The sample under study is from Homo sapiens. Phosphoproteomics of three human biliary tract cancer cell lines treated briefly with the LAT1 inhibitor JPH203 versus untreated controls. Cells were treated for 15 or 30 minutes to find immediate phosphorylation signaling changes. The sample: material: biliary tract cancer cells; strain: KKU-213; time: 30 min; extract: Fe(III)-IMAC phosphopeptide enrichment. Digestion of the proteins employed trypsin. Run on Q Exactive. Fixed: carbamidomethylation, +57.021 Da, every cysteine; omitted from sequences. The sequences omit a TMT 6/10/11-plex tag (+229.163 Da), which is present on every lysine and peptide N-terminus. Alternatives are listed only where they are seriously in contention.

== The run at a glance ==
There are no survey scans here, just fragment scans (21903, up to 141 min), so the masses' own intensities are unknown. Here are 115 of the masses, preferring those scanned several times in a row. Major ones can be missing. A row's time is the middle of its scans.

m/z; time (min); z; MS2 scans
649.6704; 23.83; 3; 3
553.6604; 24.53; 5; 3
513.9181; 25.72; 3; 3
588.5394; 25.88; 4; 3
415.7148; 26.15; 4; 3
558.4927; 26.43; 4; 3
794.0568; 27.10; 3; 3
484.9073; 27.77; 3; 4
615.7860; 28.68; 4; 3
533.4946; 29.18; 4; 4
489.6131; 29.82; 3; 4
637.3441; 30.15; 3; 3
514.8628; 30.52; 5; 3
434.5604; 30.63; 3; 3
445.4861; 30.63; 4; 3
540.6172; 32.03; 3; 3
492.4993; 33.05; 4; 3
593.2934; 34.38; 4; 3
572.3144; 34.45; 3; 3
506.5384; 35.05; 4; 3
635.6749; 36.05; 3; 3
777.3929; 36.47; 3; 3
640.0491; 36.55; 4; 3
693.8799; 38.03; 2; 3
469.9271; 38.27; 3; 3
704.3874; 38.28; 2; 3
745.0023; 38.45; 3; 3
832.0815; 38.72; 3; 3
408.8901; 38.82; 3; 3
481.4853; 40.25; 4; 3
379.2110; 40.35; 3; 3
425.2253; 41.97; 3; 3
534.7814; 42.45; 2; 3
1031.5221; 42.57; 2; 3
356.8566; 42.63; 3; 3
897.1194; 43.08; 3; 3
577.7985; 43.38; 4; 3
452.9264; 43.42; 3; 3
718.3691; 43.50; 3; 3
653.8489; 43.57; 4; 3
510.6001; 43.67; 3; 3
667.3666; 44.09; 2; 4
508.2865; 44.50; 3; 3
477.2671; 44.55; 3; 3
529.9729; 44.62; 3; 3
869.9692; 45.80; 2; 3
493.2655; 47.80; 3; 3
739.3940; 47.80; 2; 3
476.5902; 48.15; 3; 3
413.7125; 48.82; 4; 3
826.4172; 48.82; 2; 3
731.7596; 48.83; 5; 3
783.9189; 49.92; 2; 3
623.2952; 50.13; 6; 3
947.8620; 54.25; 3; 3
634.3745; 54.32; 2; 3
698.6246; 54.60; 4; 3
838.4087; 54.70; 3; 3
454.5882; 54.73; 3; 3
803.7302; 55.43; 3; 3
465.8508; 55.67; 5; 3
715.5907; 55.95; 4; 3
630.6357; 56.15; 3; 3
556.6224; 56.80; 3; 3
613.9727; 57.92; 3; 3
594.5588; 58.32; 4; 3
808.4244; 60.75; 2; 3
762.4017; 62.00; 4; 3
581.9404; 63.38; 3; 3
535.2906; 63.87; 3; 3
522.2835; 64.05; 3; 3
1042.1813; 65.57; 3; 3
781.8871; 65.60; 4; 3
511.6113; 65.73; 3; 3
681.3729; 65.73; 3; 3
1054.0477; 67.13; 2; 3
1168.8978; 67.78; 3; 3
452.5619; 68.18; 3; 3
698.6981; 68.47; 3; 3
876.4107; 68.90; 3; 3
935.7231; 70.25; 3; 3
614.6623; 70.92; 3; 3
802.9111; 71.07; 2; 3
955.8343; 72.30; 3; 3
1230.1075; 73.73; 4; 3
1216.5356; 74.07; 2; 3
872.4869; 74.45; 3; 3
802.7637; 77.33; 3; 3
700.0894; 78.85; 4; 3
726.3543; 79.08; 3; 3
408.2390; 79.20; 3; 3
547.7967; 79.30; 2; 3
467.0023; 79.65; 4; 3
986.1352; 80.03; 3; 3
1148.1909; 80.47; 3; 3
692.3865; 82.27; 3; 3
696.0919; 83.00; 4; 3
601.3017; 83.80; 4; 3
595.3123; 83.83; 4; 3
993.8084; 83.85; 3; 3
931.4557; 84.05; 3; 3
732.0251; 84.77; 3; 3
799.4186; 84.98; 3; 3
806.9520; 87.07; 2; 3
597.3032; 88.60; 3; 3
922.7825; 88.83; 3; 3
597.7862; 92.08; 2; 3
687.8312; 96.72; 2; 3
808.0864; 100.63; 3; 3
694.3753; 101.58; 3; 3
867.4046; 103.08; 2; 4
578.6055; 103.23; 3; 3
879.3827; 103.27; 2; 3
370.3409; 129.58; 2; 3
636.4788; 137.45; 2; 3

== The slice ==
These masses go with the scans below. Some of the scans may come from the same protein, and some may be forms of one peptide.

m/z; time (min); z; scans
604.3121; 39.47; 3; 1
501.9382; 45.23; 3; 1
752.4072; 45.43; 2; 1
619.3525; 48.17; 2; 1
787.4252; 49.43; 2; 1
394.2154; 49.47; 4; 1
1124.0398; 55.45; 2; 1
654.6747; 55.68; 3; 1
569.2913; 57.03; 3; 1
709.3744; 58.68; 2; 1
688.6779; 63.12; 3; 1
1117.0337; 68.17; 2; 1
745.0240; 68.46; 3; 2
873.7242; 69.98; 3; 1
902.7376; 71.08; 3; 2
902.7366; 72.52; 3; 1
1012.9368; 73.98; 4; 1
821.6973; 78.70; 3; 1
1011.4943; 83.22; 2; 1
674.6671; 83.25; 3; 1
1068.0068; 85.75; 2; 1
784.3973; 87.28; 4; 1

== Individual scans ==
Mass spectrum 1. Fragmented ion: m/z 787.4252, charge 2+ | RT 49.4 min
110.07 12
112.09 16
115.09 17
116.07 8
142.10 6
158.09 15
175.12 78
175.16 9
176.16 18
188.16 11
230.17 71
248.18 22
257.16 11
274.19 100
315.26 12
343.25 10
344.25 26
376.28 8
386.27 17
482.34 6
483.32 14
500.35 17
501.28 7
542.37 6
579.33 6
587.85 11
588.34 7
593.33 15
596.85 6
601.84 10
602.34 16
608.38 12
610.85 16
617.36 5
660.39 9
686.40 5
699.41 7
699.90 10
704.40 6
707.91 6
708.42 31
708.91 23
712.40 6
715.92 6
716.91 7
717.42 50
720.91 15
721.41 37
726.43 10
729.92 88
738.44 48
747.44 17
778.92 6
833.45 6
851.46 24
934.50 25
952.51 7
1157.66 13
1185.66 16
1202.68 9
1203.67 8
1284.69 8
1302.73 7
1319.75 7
Identified fragments: imm(R-NH3) at 112.09, y1-NH3 at 158.09, y1 at 175.12, tag ion at 230.17, y2-NH3 at 257.16, y2 at 274.19, b1 at 386.27, b2 at 542.37, b8-H3PO4 2+ at 601.84, y5 at 617.36, y6 at 704.40, parent-H3PO4 2+ at 738.44, parent-NH3 2+ at 778.92, y7-H2O at 833.45, y7 at 851.46, y8-H3PO4 at 934.50, b8-H3PO4 at 1202.68
Likeliest peptide: RRT[+79.9663]FSLTEVR
Estimated probability: 0.85
Alternatives: RRTFS[+79.9663]LTEVR [0.10]
Source protein: Chromosome-associated kinesin KIF4A (KIF4A, O95239)

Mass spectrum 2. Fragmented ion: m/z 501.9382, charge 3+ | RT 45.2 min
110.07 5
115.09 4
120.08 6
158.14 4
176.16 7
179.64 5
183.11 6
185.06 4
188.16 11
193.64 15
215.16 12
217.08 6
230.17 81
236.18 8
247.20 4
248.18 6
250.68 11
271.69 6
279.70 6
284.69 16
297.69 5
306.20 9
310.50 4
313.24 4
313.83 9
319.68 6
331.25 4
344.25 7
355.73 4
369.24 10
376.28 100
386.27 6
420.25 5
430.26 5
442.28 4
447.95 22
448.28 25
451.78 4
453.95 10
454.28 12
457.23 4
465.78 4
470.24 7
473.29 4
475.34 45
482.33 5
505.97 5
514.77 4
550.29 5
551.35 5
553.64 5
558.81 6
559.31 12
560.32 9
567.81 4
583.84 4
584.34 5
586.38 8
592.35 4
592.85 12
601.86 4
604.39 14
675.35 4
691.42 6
Identified fragments: b1 2+ at 193.64, tag ion at 230.17, b3-H3PO4 2+ at 284.69, y1 at 376.28, b1 at 386.27, y2 at 475.34, b2-NH3 at 482.33, y3-H2O at 586.38, y3 at 604.39, y4 at 691.42
Likeliest peptide: RLS[+79.9663]M[+15.9949]SEVK
Estimated probability: 0.99
Source protein: Disks large homolog 5 (DLG5, Q8TDM6)

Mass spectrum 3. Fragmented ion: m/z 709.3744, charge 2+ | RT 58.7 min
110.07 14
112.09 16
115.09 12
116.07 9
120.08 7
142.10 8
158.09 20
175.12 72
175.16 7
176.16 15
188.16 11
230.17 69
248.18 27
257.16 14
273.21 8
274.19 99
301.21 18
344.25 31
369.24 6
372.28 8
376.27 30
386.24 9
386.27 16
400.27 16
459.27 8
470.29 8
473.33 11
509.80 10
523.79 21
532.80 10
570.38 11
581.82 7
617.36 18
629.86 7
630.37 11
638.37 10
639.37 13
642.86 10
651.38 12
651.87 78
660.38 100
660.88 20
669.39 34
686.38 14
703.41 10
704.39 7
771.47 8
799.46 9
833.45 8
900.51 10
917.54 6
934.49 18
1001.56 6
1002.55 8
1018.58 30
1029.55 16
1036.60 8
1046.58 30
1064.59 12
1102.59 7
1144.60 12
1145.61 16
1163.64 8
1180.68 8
Compared with scan 1, the neutral mass is about 156.10 Da lighter. The peaks in common include scan 1's b1, y1, y2 and y5.
Identified fragments: imm(R-NH3) at 112.09, imm(F) at 120.08, y1-NH3 at 158.09, y1 at 175.12, tag ion at 230.17, y2-NH3 at 257.16, y2 at 274.19, b1 at 386.27, b6-H3PO4 2+ at 459.27, b2-NH3 at 470.29, b7-H3PO4 2+ at 523.79, y5 at 617.36, parent-H3PO4 2+ at 660.38, y6-H3PO4 at 686.38, b4-H3PO4 at 703.41, y7-H3PO4 at 833.45, b6-H3PO4 at 917.54, y8-H3PO4 at 934.49, b7-H3PO4 at 1046.58
Likeliest peptide: RTFS[+79.9663]LTEVR
Estimated probability: 0.70
Alternatives: RTFSLT[+79.9663]EVR [0.30]
Source protein: Chromosome-associated kinesin KIF4A (KIF4A, O95239)

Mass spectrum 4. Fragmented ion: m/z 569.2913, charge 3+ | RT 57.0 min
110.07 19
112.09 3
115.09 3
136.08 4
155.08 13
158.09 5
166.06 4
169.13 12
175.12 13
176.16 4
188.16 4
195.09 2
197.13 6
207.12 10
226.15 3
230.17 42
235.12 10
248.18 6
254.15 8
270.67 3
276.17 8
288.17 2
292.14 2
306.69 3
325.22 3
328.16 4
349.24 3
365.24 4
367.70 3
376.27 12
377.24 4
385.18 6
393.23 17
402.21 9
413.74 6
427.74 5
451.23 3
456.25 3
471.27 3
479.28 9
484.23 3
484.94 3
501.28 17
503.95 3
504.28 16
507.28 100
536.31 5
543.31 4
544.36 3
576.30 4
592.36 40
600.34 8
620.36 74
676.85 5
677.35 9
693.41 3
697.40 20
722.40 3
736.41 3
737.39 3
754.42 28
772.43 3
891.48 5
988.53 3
Identified fragments: imm(H) at 110.07, imm(R-NH3) at 112.09, imm(Y) at 136.08, internal GP at 155.08, y1-NH3 at 158.09, internal PV-CO at 169.13, y1 at 175.12, internal HG at 195.09, internal PV at 197.13, internal PH-CO at 207.12, tag ion at 230.17, internal PH at 235.12, internal GPV at 254.15, y2 at 276.17, internal PHG at 292.14, a1 at 365.24, b1 at 393.23, y4-H3PO4 at 402.21, b5 2+ at 427.74, b6 2+ at 456.25, a2 at 479.28, y5-H3PO4 at 501.28, b2 at 507.28, a3 at 592.36, y6-H3PO4 at 600.34, b3 at 620.36, y7-H3PO4 at 697.40, y8-H3PO4 at 754.42, y9-H3PO4 at 891.48, y10-H3PO4 at 988.53
Likeliest peptide: YNIPHGPVVGS[+79.9663]TR
Estimated probability: 0.95
Alternatives: YNIPHGPVVGST[+79.9663]R [0.05]
Source protein: Emerin (EMD, P50402)

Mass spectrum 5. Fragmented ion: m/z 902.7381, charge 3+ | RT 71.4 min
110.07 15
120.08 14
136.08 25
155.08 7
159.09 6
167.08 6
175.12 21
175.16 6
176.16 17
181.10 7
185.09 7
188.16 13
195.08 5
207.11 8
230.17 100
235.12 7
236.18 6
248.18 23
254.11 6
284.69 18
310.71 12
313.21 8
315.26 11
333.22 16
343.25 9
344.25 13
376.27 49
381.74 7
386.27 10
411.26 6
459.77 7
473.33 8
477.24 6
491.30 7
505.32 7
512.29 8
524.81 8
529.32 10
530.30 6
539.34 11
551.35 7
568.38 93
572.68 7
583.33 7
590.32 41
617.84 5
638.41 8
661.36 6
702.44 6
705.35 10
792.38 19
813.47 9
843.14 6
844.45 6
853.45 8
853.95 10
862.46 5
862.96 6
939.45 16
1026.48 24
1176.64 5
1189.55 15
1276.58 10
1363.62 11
Identified fragments: imm(F) at 120.08, imm(Y) at 136.08, internal PS-H2O at 167.08, y1 at 175.12, internal PS at 185.09, tag ion at 230.17, b3-H3PO4 2+ at 284.69, b4-H3PO4 2+ at 333.22, b5-H3PO4 2+ at 381.74, b1 at 386.27, y4 at 477.24, b8-H3PO4 2+ at 512.29, b3-H3PO4 at 568.38, b10-H3PO4 2+ at 583.33, y5 at 590.32, y6 at 705.35, y7 at 792.38, y8 at 939.45, y9 at 1026.48, y10 at 1189.55, y11 at 1276.58
Likeliest peptide: RLS[+79.9663]PPSSSAAS[+79.9663]SYSFSDLNSTR
Estimated probability: 0.85
Alternatives: RLS[+79.9663]PPSSSAASS[+79.9663]YSFSDLNSTR [0.05]
Source protein: Emerin (EMD, P50402)

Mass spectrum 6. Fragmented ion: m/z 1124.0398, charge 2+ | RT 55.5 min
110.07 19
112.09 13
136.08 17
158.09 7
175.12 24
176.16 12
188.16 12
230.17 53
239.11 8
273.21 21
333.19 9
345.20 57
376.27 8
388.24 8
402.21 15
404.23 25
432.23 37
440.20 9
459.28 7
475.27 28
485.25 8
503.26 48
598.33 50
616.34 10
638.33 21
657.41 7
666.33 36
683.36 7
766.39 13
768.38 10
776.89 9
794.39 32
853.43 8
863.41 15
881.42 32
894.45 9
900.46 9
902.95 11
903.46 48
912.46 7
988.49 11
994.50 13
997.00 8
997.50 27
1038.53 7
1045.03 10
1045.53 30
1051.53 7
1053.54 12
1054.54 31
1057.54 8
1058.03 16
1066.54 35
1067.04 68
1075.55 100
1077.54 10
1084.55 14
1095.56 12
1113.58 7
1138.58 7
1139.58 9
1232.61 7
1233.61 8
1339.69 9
Identified fragments: imm(H) at 110.07, imm(R-NH3) at 112.09, imm(Y) at 136.08, y1-NH3 at 158.09, y1 at 175.12, tag ion at 230.17, internal TH at 239.11, y3 at 333.19, b1 at 345.20, y4-H3PO4 at 402.21, a2 at 404.23, b2 at 432.23, a3 at 475.27, b3-H2O at 485.25, b3 at 503.26, y6-H3PO4 at 598.33, a4 at 638.33, b4 at 666.33, a5 at 766.39, b5 at 794.39, a6 at 853.43, b6-H2O at 863.41, b6 at 881.42, y16-H3PO4 2+ at 902.95, b7 at 994.50, b8-H2O at 1077.54, b8 at 1095.56, b9 at 1232.61, b9 iso1 at 1233.61
Likeliest peptide: DSAYQSITHYRPVS[+79.9663]ASR
Estimated probability: 0.98
Source protein: Emerin (EMD, P50402)

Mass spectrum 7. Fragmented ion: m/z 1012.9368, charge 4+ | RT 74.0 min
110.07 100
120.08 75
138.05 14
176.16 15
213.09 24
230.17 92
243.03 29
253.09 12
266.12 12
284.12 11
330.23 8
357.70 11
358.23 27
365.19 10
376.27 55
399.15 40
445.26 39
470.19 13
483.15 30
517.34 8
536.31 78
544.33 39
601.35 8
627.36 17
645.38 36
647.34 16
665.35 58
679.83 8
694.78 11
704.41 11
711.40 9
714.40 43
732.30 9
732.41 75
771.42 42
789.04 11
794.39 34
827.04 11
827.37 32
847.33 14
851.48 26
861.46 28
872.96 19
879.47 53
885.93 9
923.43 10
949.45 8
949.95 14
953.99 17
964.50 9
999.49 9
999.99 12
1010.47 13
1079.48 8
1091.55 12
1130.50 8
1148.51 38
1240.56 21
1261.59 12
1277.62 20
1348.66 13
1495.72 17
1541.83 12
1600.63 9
Identified fragments: imm(H) at 110.07, imm(F) at 120.08, internal PD at 213.09, tag ion at 230.17, internal HD at 253.09, internal HQ at 266.12, internal PDA at 284.12, a1 at 330.23, b1 at 358.23, internal HQV at 365.19, y1 at 376.27, internal PDAD at 399.15, b2 at 445.26, internal PDADA at 470.19, internal HDDD at 483.15, y2 at 536.31, b3 at 544.33, b4-H2O at 627.36, b4 at 645.38, y3-H2O at 647.34, y3 at 665.35, a5 at 704.41, b5-H2O at 714.40, b5 at 732.41, y4 at 794.39, b20 3+ at 827.04, b20 3+ iso1 at 827.37, a6 at 851.48, b6-H2O at 861.46, b6 at 879.47, y5 at 923.43, b15 2+ at 949.45, b15 2+ iso1 at 949.95, y6 at 1010.47, y7-H3PO4 at 1079.48, b8 at 1091.55, b10 at 1277.62, b11 at 1348.66, b12 at 1495.72
Likeliest peptide: QSVTSFPDADAFHHQVHDDDLLS[+79.9663]S[+79.9663]SEEECK
Estimated probability: 0.90
Source protein: Emerin (EMD, P50402)

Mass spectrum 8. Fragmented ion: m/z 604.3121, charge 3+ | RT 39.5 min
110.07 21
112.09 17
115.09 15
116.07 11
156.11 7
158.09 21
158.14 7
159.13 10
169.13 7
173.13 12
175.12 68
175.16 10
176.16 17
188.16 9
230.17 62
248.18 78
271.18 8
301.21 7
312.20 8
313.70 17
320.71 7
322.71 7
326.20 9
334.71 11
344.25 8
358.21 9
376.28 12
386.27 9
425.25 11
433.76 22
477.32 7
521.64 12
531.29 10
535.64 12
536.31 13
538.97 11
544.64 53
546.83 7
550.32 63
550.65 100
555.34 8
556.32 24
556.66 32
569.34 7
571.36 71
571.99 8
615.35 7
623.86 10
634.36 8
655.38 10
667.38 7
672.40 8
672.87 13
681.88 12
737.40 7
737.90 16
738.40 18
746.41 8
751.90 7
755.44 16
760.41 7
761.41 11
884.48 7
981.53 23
Identified fragments: imm(R-NH3) at 112.09, y1-NH3 at 158.09, y1 at 175.12, tag ion at 230.17, y2-NH3 at 271.18, b4-H3PO4 2+ at 334.71, y3-NH3 at 358.21, b1 at 386.27, y5 at 571.36, y6-NH3 at 655.38, y6 at 672.40, y7-CH4SO at 755.44, y8-CH4SO at 884.48, y9-CH4SO at 981.53
Likeliest peptide: RGS[+79.9663]RPEM[+15.9949]TPVSLR
Estimated probability: 0.85
Source protein: GAS2-like protein 1 (GAS2L1, Q99501)

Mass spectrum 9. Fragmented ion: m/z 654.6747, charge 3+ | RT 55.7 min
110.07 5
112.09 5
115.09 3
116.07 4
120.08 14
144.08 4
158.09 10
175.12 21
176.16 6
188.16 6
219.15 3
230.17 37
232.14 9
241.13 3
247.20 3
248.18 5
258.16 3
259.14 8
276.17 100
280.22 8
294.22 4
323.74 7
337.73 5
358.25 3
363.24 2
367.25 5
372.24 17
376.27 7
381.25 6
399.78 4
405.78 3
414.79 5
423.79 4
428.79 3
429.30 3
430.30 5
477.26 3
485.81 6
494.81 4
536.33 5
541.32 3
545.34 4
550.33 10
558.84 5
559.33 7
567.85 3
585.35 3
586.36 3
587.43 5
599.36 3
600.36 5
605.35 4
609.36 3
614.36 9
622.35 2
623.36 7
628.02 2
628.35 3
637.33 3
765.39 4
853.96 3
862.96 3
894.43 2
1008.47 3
Identified fragments: imm(R-NH3) at 112.09, imm(F) at 120.08, y1-NH3 at 158.09, y1 at 175.12, tag ion at 230.17, y2-H2O at 258.16, y2-NH3 at 259.14, y2 at 276.17, b1 2+ at 294.22, b2 2+ at 337.73, b3-H3PO4 2+ at 372.24, b4-H3PO4 2+ at 428.79, b5-H3PO4 2+ at 485.81, b6-H3PO4 2+ at 550.33, b1 at 587.43, b7-H3PO4 2+ at 614.36, y5 at 637.33, y6 at 765.39, y7 at 894.43, y8 at 1008.47
Likeliest peptide: KSS[+79.9663]INEQFVDTR
Estimated probability: 0.95
Alternatives: KS[+79.9663]SINEQFVDTR [0.05]
Source protein: FERM domain-containing protein 4B (FRMD4B, Q9Y2L6)

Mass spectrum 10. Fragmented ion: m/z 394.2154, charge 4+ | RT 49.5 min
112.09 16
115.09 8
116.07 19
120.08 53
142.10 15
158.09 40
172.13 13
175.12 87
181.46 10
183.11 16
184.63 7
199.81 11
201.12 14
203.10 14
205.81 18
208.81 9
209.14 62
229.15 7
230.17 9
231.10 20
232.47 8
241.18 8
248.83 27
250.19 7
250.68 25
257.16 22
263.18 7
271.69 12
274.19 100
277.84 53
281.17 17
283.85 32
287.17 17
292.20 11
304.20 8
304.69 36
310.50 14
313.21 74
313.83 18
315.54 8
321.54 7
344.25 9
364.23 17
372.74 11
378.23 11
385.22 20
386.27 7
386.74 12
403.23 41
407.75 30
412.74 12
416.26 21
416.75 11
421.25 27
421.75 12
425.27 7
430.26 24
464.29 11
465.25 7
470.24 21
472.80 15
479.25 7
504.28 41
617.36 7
Same neutral mass as scan 1, in a different charge state and at about the same time. The peaks in common include that scan's b1, y1, y2 and y5.
Identified fragments: imm(R-NH3) at 112.09, imm(F) at 120.08, y1-NH3 at 158.09, y1 at 175.12, b2 3+ at 181.46, internal SL-H2O at 183.11, internal SL at 201.12, internal TE-CO at 203.10, tag ion at 230.17, internal TE at 231.10, y2-NH3 at 257.16, b2-NH3 2+ at 263.18, b2 2+ at 271.69, y2 at 274.19, b3-H3PO4 2+ at 313.21, y3-H2O at 385.22, b1 at 386.27, b4-H3PO4 2+ at 386.74, y3 at 403.23, b5-H3PO4 2+ at 430.26, b5-H2O 2+ at 470.24, b5 2+ at 479.25, y4 at 504.28, y5 at 617.36
Likeliest peptide: RRT[+79.9663]FSLTEVR
Estimated probability: 0.95
Source protein: Chromosome-associated kinesin KIF4A (KIF4A, O95239)

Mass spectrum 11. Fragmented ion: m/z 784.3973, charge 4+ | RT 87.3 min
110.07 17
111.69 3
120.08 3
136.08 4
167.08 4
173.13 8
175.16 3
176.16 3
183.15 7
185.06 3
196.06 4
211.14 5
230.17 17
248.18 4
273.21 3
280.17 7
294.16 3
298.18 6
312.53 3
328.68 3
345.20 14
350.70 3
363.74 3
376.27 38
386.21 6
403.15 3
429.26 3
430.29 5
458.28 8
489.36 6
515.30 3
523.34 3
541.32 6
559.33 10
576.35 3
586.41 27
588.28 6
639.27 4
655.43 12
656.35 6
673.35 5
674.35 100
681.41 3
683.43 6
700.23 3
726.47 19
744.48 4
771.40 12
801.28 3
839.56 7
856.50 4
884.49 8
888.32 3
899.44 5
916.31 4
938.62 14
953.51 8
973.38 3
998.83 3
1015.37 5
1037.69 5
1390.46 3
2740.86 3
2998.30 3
Identified fragments: imm(H) at 110.07, internal PL-CO at 183.15, internal PL at 211.14, tag ion at 230.17, internal PLS-H2O at 280.17, internal GHV at 294.16, internal PLS at 298.18, b1 at 345.20, y5-H3PO4 2+ at 363.74, y1 at 376.27, internal TDEG at 403.15, a2 at 430.29, b2 at 458.28, y2 at 489.36, b3-H2O at 541.32, b3 at 559.33, y3 at 586.41, y4-H3PO4 at 655.43, b4-H2O at 656.35, b4 at 674.35, y5-H3PO4 at 726.47, b5 at 771.40, y6-H3PO4 at 839.56, a6 at 856.50, b6 at 884.49, y7-H3PO4 at 938.62, b7-H2O at 953.51, y8-H3PO4 at 1037.69
Likeliest peptide: DITDPLSLNTCTDEGHVVLAS[+79.9663]PLK picked at isotope +1
Estimated probability: 0.99
Source protein: 7SK snRNA methylphosphate capping enzyme (MEPCE, Q7L2J0)

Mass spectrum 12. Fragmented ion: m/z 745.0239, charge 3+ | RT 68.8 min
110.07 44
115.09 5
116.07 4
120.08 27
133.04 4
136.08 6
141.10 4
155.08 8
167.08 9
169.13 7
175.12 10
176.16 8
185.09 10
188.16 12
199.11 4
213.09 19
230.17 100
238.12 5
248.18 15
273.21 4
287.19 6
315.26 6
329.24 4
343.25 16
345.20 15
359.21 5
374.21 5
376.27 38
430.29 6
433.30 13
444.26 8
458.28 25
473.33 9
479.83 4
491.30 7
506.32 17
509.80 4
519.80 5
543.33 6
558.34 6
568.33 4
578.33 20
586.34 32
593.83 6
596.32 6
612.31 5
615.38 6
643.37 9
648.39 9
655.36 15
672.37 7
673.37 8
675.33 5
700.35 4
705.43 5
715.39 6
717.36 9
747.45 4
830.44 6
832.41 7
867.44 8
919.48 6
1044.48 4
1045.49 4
Identified fragments: imm(H) at 110.07, imm(F) at 120.08, tag ion at 230.17, b1 at 345.20, y1 at 376.27, a2 at 430.29, b2 at 458.28, y2 at 491.30, a3 at 558.34, b3-H2O at 568.33, y3 at 578.33, b3 at 586.34, b4-H3PO4 at 655.36, y4 at 715.39, b6-H3PO4 at 867.44, y6 at 919.48
Likeliest peptide: DLQS[+79.9663]PDFTTGFHSDK
Estimated probability: 0.70
Alternatives: DLQSPDFT[+79.9663]TGFHSDK [0.15]; DLQSPDFTT[+79.9663]GFHSDK [0.15]
Source protein: Inhibitor of Bruton tyrosine kinase (IBTK, Q9P2D0)

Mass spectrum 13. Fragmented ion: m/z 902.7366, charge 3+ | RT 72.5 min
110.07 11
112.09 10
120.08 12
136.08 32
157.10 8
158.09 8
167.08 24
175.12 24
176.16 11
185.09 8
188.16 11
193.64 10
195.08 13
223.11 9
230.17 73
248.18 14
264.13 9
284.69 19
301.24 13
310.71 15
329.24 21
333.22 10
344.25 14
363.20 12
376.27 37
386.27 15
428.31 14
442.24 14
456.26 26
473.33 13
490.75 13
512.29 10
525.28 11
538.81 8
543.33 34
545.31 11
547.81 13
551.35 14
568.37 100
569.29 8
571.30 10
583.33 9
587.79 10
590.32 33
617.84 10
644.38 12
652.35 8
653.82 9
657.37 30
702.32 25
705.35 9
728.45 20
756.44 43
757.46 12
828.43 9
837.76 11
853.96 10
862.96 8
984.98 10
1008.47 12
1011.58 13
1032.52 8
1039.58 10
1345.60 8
Same precursor as scan 5. A modification may sit on another residue here, which would move the fragments between the two sites. Recurring here: scan 5's b1, y1, y5 and y6.
Identified fragments: imm(R-NH3) at 112.09, imm(F) at 120.08, imm(Y) at 136.08, y1-NH3 at 158.09, y1 at 175.12, b1 2+ at 193.64, tag ion at 230.17, b3-H3PO4 2+ at 284.69, b4-H3PO4 2+ at 333.22, y3 at 363.20, b1 at 386.27, b8-H3PO4 2+ at 512.29, b9-H3PO4 2+ at 547.81, b3-H3PO4 at 568.37, b10-H3PO4 2+ at 583.33, b9-H2O 2+ at 587.79, y5 at 590.32, y6 at 705.35, y9-H3PO4 at 1008.47, y12-H3PO4 at 1345.60
Likeliest peptide: RLS[+79.9663]PPSSSAASSYSFS[+79.9663]DLNSTR
Estimated probability: 0.55
Alternatives: RLS[+79.9663]PPSSSAASSYS[+79.9663]FSDLNSTR [0.40]
Source protein: Emerin (EMD, P50402)

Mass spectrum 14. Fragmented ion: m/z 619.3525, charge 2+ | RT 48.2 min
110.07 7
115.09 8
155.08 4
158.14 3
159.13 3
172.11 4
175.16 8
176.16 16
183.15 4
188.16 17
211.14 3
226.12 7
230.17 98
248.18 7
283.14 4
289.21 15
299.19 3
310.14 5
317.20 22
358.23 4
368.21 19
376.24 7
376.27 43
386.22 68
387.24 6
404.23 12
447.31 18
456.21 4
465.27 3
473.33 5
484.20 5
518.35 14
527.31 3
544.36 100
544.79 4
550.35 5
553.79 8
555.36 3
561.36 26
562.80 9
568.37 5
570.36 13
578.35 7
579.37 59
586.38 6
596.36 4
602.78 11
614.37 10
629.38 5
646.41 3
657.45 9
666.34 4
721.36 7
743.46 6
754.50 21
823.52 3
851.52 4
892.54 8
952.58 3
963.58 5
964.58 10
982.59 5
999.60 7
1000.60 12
Identified fragments: tag ion at 230.17, a1 at 289.21, b1 at 317.20, y1 at 376.27, b2-H3PO4 at 386.22, y2 at 447.31, a2 at 456.21, b2 at 484.20, y3 at 544.36, parent-H3PO4 2+ at 570.36, b4-H3PO4 at 596.36, y4 at 657.45, y5 at 754.50, y6-H3PO4 at 823.52
Likeliest peptide: SS[+79.9663]PLPAK
Estimated probability: 0.99
Source protein: 7SK snRNA methylphosphate capping enzyme (MEPCE, Q7L2J0)

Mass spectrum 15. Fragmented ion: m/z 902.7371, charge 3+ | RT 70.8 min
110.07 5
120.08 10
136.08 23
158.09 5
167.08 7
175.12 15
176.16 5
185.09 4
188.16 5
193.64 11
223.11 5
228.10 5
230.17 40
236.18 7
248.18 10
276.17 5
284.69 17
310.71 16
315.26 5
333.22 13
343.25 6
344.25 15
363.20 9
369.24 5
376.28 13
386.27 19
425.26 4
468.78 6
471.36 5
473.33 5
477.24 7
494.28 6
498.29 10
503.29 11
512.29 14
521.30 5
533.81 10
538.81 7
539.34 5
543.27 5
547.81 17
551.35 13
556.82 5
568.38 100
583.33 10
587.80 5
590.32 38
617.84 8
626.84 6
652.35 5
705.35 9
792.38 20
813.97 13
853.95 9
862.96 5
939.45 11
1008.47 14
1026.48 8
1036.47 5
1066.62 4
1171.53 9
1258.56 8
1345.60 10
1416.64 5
Same precursor as scan 5. A modification may sit on another residue here, which would move the fragments between the two sites. Recurring here: scan 5's b1, y1, y4, y5, y6, y7 and y8.
Identified fragments: imm(F) at 120.08, imm(Y) at 136.08, y1-NH3 at 158.09, internal PS-H2O at 167.08, y1 at 175.12, internal PS at 185.09, b1 2+ at 193.64, tag ion at 230.17, y2 at 276.17, b3-H3PO4 2+ at 284.69, b4-H3PO4 2+ at 333.22, y3 at 363.20, b1 at 386.27, b6-H3PO4 2+ at 425.26, b7-H3PO4 2+ at 468.78, a2 at 471.36, y4 at 477.24, b8-H3PO4 2+ at 512.29, b9-H3PO4 2+ at 547.81, b3-H3PO4 at 568.38, b10-H3PO4 2+ at 583.33, b9-H2O 2+ at 587.80, y5 at 590.32, b11-H3PO4 2+ at 626.84, y6 at 705.35, y7 at 792.38, y8 at 939.45, y9-H3PO4 at 1008.47, y10-H3PO4 at 1171.53, y11-H3PO4 at 1258.56, y12-H3PO4 at 1345.60, y13-H3PO4 at 1416.64
Likeliest peptide: RLS[+79.9663]PPSSSAASSYS[+79.9663]FSDLNSTR
Estimated probability: 0.90
Alternatives: RLS[+79.9663]PPSSSAASS[+79.9663]YSFSDLNSTR [0.10]
Source protein: Emerin (EMD, P50402)

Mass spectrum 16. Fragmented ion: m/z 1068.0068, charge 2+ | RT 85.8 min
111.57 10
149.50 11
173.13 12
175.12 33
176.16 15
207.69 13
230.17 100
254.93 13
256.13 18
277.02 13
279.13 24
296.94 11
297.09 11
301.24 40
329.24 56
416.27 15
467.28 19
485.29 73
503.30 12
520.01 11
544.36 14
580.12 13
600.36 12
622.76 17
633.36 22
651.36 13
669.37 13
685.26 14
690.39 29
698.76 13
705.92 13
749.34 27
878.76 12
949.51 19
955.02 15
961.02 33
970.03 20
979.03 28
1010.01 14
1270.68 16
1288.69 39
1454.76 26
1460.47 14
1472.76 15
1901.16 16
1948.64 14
Identified fragments: y1 at 175.12, tag ion at 230.17, internal PAS at 256.13, a1 at 301.24, b1 at 329.24, b2 at 416.27, b3-H3PO4 at 485.29, y6 at 690.39, b5-H3PO4 at 749.34, y9 at 949.51, y12-H2O at 1270.68, y12 at 1288.69, y14-H3PO4 at 1454.76
Likeliest peptide: VSS[+79.9663]PS[+79.9663]PELGTTPASIFR
Estimated probability: 0.85
Source protein: GAS2-like protein 1 (GAS2L1, Q99501)

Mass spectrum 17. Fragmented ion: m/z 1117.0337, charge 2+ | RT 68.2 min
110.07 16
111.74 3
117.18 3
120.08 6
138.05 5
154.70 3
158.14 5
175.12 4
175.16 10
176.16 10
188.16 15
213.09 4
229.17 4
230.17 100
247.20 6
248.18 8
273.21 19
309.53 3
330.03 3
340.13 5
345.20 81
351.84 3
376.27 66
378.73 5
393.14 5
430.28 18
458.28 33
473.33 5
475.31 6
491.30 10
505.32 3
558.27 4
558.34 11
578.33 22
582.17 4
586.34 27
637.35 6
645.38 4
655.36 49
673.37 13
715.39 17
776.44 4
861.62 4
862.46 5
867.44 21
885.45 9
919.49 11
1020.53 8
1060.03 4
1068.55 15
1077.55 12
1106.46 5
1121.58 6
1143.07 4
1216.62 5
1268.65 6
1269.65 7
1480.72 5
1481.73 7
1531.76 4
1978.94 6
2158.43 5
Identified fragments: imm(H) at 110.07, imm(F) at 120.08, internal PD at 213.09, tag ion at 230.17, internal HSD at 340.13, b1 at 345.20, y1 at 376.27, a2 at 430.28, b2 at 458.28, y2 at 491.30, a3 at 558.34, y3 at 578.33, b3 at 586.34, b4-H3PO4 at 655.36, y4 at 715.39, y5 at 862.46, b6-H3PO4 at 867.44, y6 at 919.49, y7 at 1020.53, y8 at 1121.58, y9 at 1268.65, y9 iso1 at 1269.65, y11 at 1480.72, y11 iso1 at 1481.73
Likeliest peptide: DLQS[+79.9663]PDFTTGFHSDK
Estimated probability: 0.99
Source protein: Inhibitor of Bruton tyrosine kinase (IBTK, Q9P2D0)

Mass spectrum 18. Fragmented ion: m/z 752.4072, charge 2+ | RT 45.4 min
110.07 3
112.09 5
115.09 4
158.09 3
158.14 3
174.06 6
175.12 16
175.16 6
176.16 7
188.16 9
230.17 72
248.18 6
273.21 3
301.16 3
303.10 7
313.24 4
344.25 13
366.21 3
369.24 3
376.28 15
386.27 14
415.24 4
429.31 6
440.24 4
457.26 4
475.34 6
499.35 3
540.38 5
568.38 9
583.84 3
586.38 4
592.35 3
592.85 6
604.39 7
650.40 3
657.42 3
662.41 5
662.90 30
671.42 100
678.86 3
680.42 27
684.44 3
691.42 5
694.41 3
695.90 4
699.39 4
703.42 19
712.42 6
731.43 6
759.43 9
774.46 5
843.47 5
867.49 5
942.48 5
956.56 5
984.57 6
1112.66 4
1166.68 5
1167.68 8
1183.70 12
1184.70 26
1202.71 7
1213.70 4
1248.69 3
Same neutral mass as scan 2, at another charge and at about the same time. Shared peaks include that scan's b1, y1, y2, y3 and y4.
Identified fragments: imm(R-NH3) at 112.09, tag ion at 230.17, y1 at 376.28, b1 at 386.27, y2 at 475.34, b2 at 499.35, b3-H3PO4 at 568.38, y3-H2O at 586.38, y3 at 604.39, y4 at 691.42, parent-H3PO4 2+ at 703.42, y5-CH4SO at 774.46
Likeliest peptide: RLS[+79.9663]M[+15.9949]SEVK
Estimated probability: 0.90
Source protein: Disks large homolog 5 (DLG5, Q8TDM6)

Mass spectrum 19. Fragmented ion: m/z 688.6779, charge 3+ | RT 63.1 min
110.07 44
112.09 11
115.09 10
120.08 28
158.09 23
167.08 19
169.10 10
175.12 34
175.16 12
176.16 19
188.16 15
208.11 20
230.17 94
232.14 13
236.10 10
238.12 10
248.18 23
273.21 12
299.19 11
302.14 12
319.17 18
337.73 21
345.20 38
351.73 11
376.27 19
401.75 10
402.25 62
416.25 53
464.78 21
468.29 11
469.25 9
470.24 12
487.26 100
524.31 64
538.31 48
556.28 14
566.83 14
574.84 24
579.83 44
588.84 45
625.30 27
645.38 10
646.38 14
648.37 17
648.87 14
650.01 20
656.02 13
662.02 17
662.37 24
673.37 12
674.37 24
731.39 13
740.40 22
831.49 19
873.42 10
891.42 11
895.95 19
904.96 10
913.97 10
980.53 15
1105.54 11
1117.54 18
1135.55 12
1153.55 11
Identified fragments: imm(R-NH3) at 112.09, imm(F) at 120.08, y1-NH3 at 158.09, internal PA at 169.10, y1 at 175.12, tag ion at 230.17, y2 at 232.14, y3-NH3 at 302.14, y3 at 319.17, b1 at 345.20, b2 2+ at 351.73, b3 2+ at 416.25, b4 2+ at 464.78, y5-H2O at 469.25, y5-NH3 at 470.24, y5 at 487.26, b5 2+ at 538.31, y6-H3PO4 at 556.28, b6-H2O 2+ at 579.83, b6 2+ at 588.84, parent-H3PO4 3+ at 656.02, b7 2+ at 662.37, b9-H3PO4 2+ at 740.40, b3 at 831.49, y11-H3PO4 at 1135.55
Likeliest peptide: DKEPFTFSS[+79.9663]PASGR
Estimated probability: 0.95
Source protein: Transcription initiation factor TFIID subunit 2 (TAF2, Q6P1X5)

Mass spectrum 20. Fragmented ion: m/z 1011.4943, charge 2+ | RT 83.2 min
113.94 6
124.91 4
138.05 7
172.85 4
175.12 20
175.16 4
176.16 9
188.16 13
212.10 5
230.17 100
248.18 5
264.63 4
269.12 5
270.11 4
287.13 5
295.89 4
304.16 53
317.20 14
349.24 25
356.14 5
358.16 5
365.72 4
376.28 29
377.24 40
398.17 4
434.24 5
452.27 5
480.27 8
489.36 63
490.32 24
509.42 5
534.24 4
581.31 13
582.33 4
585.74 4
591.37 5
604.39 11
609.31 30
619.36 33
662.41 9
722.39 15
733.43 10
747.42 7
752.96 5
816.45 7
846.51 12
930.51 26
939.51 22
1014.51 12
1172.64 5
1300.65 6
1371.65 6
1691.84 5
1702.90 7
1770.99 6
Identified fragments: tag ion at 230.17, a1 at 349.24, internal DIE at 358.16, y1 at 376.28, b1 at 377.24, y2 at 489.36, b2 at 490.32, a3 at 591.37, y3 at 604.39, b3 at 619.36, y4 at 733.43, b4 at 747.42, b5-H3PO4 at 816.45, y5 at 846.51
Likeliest peptide: FLEQS[+79.9663]M[+15.9949]DIEDLK
Estimated probability: 0.99
Source protein: Chromosome-associated kinesin KIF4A (KIF4A, O95239) (or a close relative)

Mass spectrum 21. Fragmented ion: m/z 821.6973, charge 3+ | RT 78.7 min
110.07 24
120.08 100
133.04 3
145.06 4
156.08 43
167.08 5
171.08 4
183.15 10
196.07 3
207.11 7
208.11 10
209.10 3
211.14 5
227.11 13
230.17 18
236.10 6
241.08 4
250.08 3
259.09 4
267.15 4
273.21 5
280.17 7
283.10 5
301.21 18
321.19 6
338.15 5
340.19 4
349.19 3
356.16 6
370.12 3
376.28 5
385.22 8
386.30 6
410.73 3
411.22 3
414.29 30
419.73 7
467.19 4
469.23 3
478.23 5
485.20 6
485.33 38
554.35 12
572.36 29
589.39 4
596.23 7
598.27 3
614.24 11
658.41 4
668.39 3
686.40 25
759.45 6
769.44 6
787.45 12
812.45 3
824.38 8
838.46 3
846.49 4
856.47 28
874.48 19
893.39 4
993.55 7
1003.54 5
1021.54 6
Identified fragments: imm(H) at 110.07, imm(F) at 120.08, imm(C(cam)) at 133.04, internal SG at 145.06, y1 at 156.08, internal PI-CO at 183.15, y2-H2O at 209.10, internal PI at 211.14, y2 at 227.11, tag ion at 230.17, internal EE-H2O at 241.08, internal EE at 259.09, a1 at 273.21, b1 at 301.21, y3-H2O at 338.15, internal PIE at 340.19, y3 at 356.16, a2 at 386.30, b2 at 414.29, y4-H2O at 467.19, internal PIEE at 469.23, y4 at 485.20, b3 at 485.33, b4-H2O at 554.35, b4 at 572.36, y5-H2O at 596.23, internal PIEEE at 598.27, y5 at 614.24, a5 at 658.41, b5-H2O at 668.39, b5 at 686.40, a6 at 759.45, b6-H2O at 769.44, b6 at 787.45, y7 at 824.38, a7 at 846.49, b7-H2O at 856.47, b7 at 874.48, y8-H3PO4 at 893.39, a8 at 993.55, b8-H2O at 1003.54, b8 at 1021.54
Likeliest peptide: ALASNTSFFSGCS[+79.9663]PIEEEAH
Estimated probability: 0.85
Alternatives: ALASNTSFFS[+79.9663]GCSPIEEEAH [0.15]
Source protein: Chromosome-associated kinesin KIF4A (KIF4A, O95239) (or a close relative)

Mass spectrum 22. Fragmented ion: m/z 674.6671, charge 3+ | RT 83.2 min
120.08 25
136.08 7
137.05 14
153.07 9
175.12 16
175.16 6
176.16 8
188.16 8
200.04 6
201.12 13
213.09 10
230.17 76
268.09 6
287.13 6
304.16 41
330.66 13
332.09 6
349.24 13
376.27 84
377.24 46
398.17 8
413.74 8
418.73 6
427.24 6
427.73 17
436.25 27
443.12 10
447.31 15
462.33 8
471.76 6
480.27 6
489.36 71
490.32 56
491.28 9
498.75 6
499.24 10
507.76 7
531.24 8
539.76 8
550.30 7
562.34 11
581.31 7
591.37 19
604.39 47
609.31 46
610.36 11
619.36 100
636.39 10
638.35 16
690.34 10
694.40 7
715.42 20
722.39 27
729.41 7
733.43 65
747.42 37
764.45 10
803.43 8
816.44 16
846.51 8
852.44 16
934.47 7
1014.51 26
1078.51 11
The same neutral mass as scan 20, at another charge and at about the same time. Shared peaks include that scan's b2, b3, b4, y1, y2, y3, y4 and y5.
Identified fragments: imm(F) at 120.08, tag ion at 230.17, a1 at 349.24, y1 at 376.27, b1 at 377.24, a2 at 462.33, y2 at 489.36, b2 at 490.32, a3 at 591.37, y3 at 604.39, b3 at 619.36, y4-H2O at 715.42, b4-H2O at 729.41, y4 at 733.43, b4 at 747.42, b5-H3PO4 at 816.44, y5 at 846.51, b7-H3PO4 at 1078.51
Likeliest peptide: FLEQS[+79.9663]M[+15.9949]DIEDLK
Estimated probability: 0.99
Source protein: Chromosome-associated kinesin KIF4A (KIF4A, O95239) (or a close relative)

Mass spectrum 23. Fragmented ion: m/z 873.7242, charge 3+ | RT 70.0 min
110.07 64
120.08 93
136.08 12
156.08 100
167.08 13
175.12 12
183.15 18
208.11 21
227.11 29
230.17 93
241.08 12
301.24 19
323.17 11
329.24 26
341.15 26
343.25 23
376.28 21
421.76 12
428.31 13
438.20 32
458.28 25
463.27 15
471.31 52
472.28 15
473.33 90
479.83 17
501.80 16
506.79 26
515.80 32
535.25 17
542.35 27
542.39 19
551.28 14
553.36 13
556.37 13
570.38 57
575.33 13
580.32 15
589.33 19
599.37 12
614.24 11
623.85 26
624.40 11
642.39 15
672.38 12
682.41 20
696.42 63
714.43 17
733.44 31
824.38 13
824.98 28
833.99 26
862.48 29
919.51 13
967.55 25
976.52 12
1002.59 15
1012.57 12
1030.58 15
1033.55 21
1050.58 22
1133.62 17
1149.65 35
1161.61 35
Relative to scan 21, the neutral mass is about 156.08 Da heavier. Shared peaks include that scan's y1, y2, y5 and y7. Shifted by that mass: that scan's b7 to 1030.58 (b8 here).
Identified fragments: imm(H) at 110.07, imm(F) at 120.08, y1 at 156.08, y2 at 227.11, tag ion at 230.17, b6 2+ at 421.76, b7-H2O 2+ at 463.27, b7 2+ at 472.28, b8-H2O 2+ at 506.79, b8 2+ at 515.80, b3-NH3 at 553.36, b9-H2O 2+ at 580.32, b9 2+ at 589.33, y5 at 614.24, b4-NH3 at 624.40, y7 at 824.38, a8 at 1002.59, b8-H2O at 1012.57, b8 at 1030.58
Likeliest peptide: RALASNTSFFSGCS[+79.9663]PIEEEAH
Estimated probability: 0.70
Alternatives: RALASNTSFFS[+79.9663]GCSPIEEEAH [0.20]
Source protein: Chromosome-associated kinesin KIF4A (KIF4A, O95239) (or a close relative)

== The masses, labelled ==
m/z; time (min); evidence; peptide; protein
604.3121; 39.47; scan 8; RGS[+79.9663]RPEM[+15.9949]TPVSLR; GAS2L1
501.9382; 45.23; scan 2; RLS[+79.9663]M[+15.9949]SEVK; DLG5
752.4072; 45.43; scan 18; RLS[+79.9663]M[+15.9949]SEVK; DLG5
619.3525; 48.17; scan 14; SS[+79.9663]PLPAK; MEPCE
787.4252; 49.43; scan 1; RRT[+79.9663]FSLTEVR (site uncertain); KIF4A
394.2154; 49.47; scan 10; RRT[+79.9663]FSLTEVR; KIF4A
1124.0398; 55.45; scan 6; DSAYQSITHYRPVS[+79.9663]ASR; EMD
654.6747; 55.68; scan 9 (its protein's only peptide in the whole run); KSS[+79.9663]INEQFVDTR (site uncertain); FRMD4B (rests on one peptide)
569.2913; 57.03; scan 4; YNIPHGPVVGS[+79.9663]TR (site uncertain); EMD
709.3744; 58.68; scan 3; RTFS[+79.9663]LTEVR (site uncertain); KIF4A
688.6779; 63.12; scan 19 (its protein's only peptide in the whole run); DKEPFTFSS[+79.9663]PASGR; TAF2 (rests on one peptide)
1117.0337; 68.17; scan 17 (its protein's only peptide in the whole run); DLQS[+79.9663]PDFTTGFHSDK; IBTK (rests on one peptide)
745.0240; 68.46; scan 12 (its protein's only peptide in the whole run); DLQS[+79.9663]PDFTTGFHSDK (site uncertain); IBTK (rests on one peptide)
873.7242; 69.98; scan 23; RALASNTSFFSGCS[+79.9663]PIEEEAH (site uncertain); KIF4A (or a close relative)
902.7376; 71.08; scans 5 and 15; RLS[+79.9663]PPSSSAASSYS[+79.9663]FSDLNSTR (site uncertain); EMD
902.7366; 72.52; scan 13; RLS[+79.9663]PPSSSAASSYSFS[+79.9663]DLNSTR (site uncertain); EMD
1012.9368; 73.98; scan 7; QSVTSFPDADAFHHQVHDDDLLS[+79.9663]S[+79.9663]SEEECK; EMD
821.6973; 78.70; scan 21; ALASNTSFFSGCS[+79.9663]PIEEEAH (site uncertain); KIF4A (or a close relative)
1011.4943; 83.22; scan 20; FLEQS[+79.9663]M[+15.9949]DIEDLK; KIF4A (or a close relative)
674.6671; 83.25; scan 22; FLEQS[+79.9663]M[+15.9949]DIEDLK; KIF4A (or a close relative)
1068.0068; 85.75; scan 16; VSS[+79.9663]PS[+79.9663]PELGTTPASIFR; GAS2L1
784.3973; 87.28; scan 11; DITDPLSLNTCTDEGHVVLAS[+79.9663]PLK picked at isotope +1; MEPCE

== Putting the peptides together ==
- Scans 1, 3, 10, 20, 21, 22 and 23: 5 peptides of Chromosome-associated kinesin KIF4A (KIF4A, O95239). These scans cover residues 797-806, 1034-1045 and 1212-1232 of its 1232 residues. 3 of the peptides could also come from a close relative.
- Scans 4, 5, 6, 7, 13 and 15: 4 peptides of Emerin (EMD, P50402). These scans cover residues 19-31, 47-68, 119-148 and 158-174 of its 254 residues.
- Scans 8 and 16: 2 peptides of GAS2-like protein 1 (GAS2L1, Q99501). These scans cover residues 314-326 and 488-504 of its 681 residues.
- Scans 11 and 14: 2 peptides of 7SK snRNA methylphosphate capping enzyme (MEPCE, Q7L2J0). These scans cover residues 216-222 and 234-257 of its 689 residues.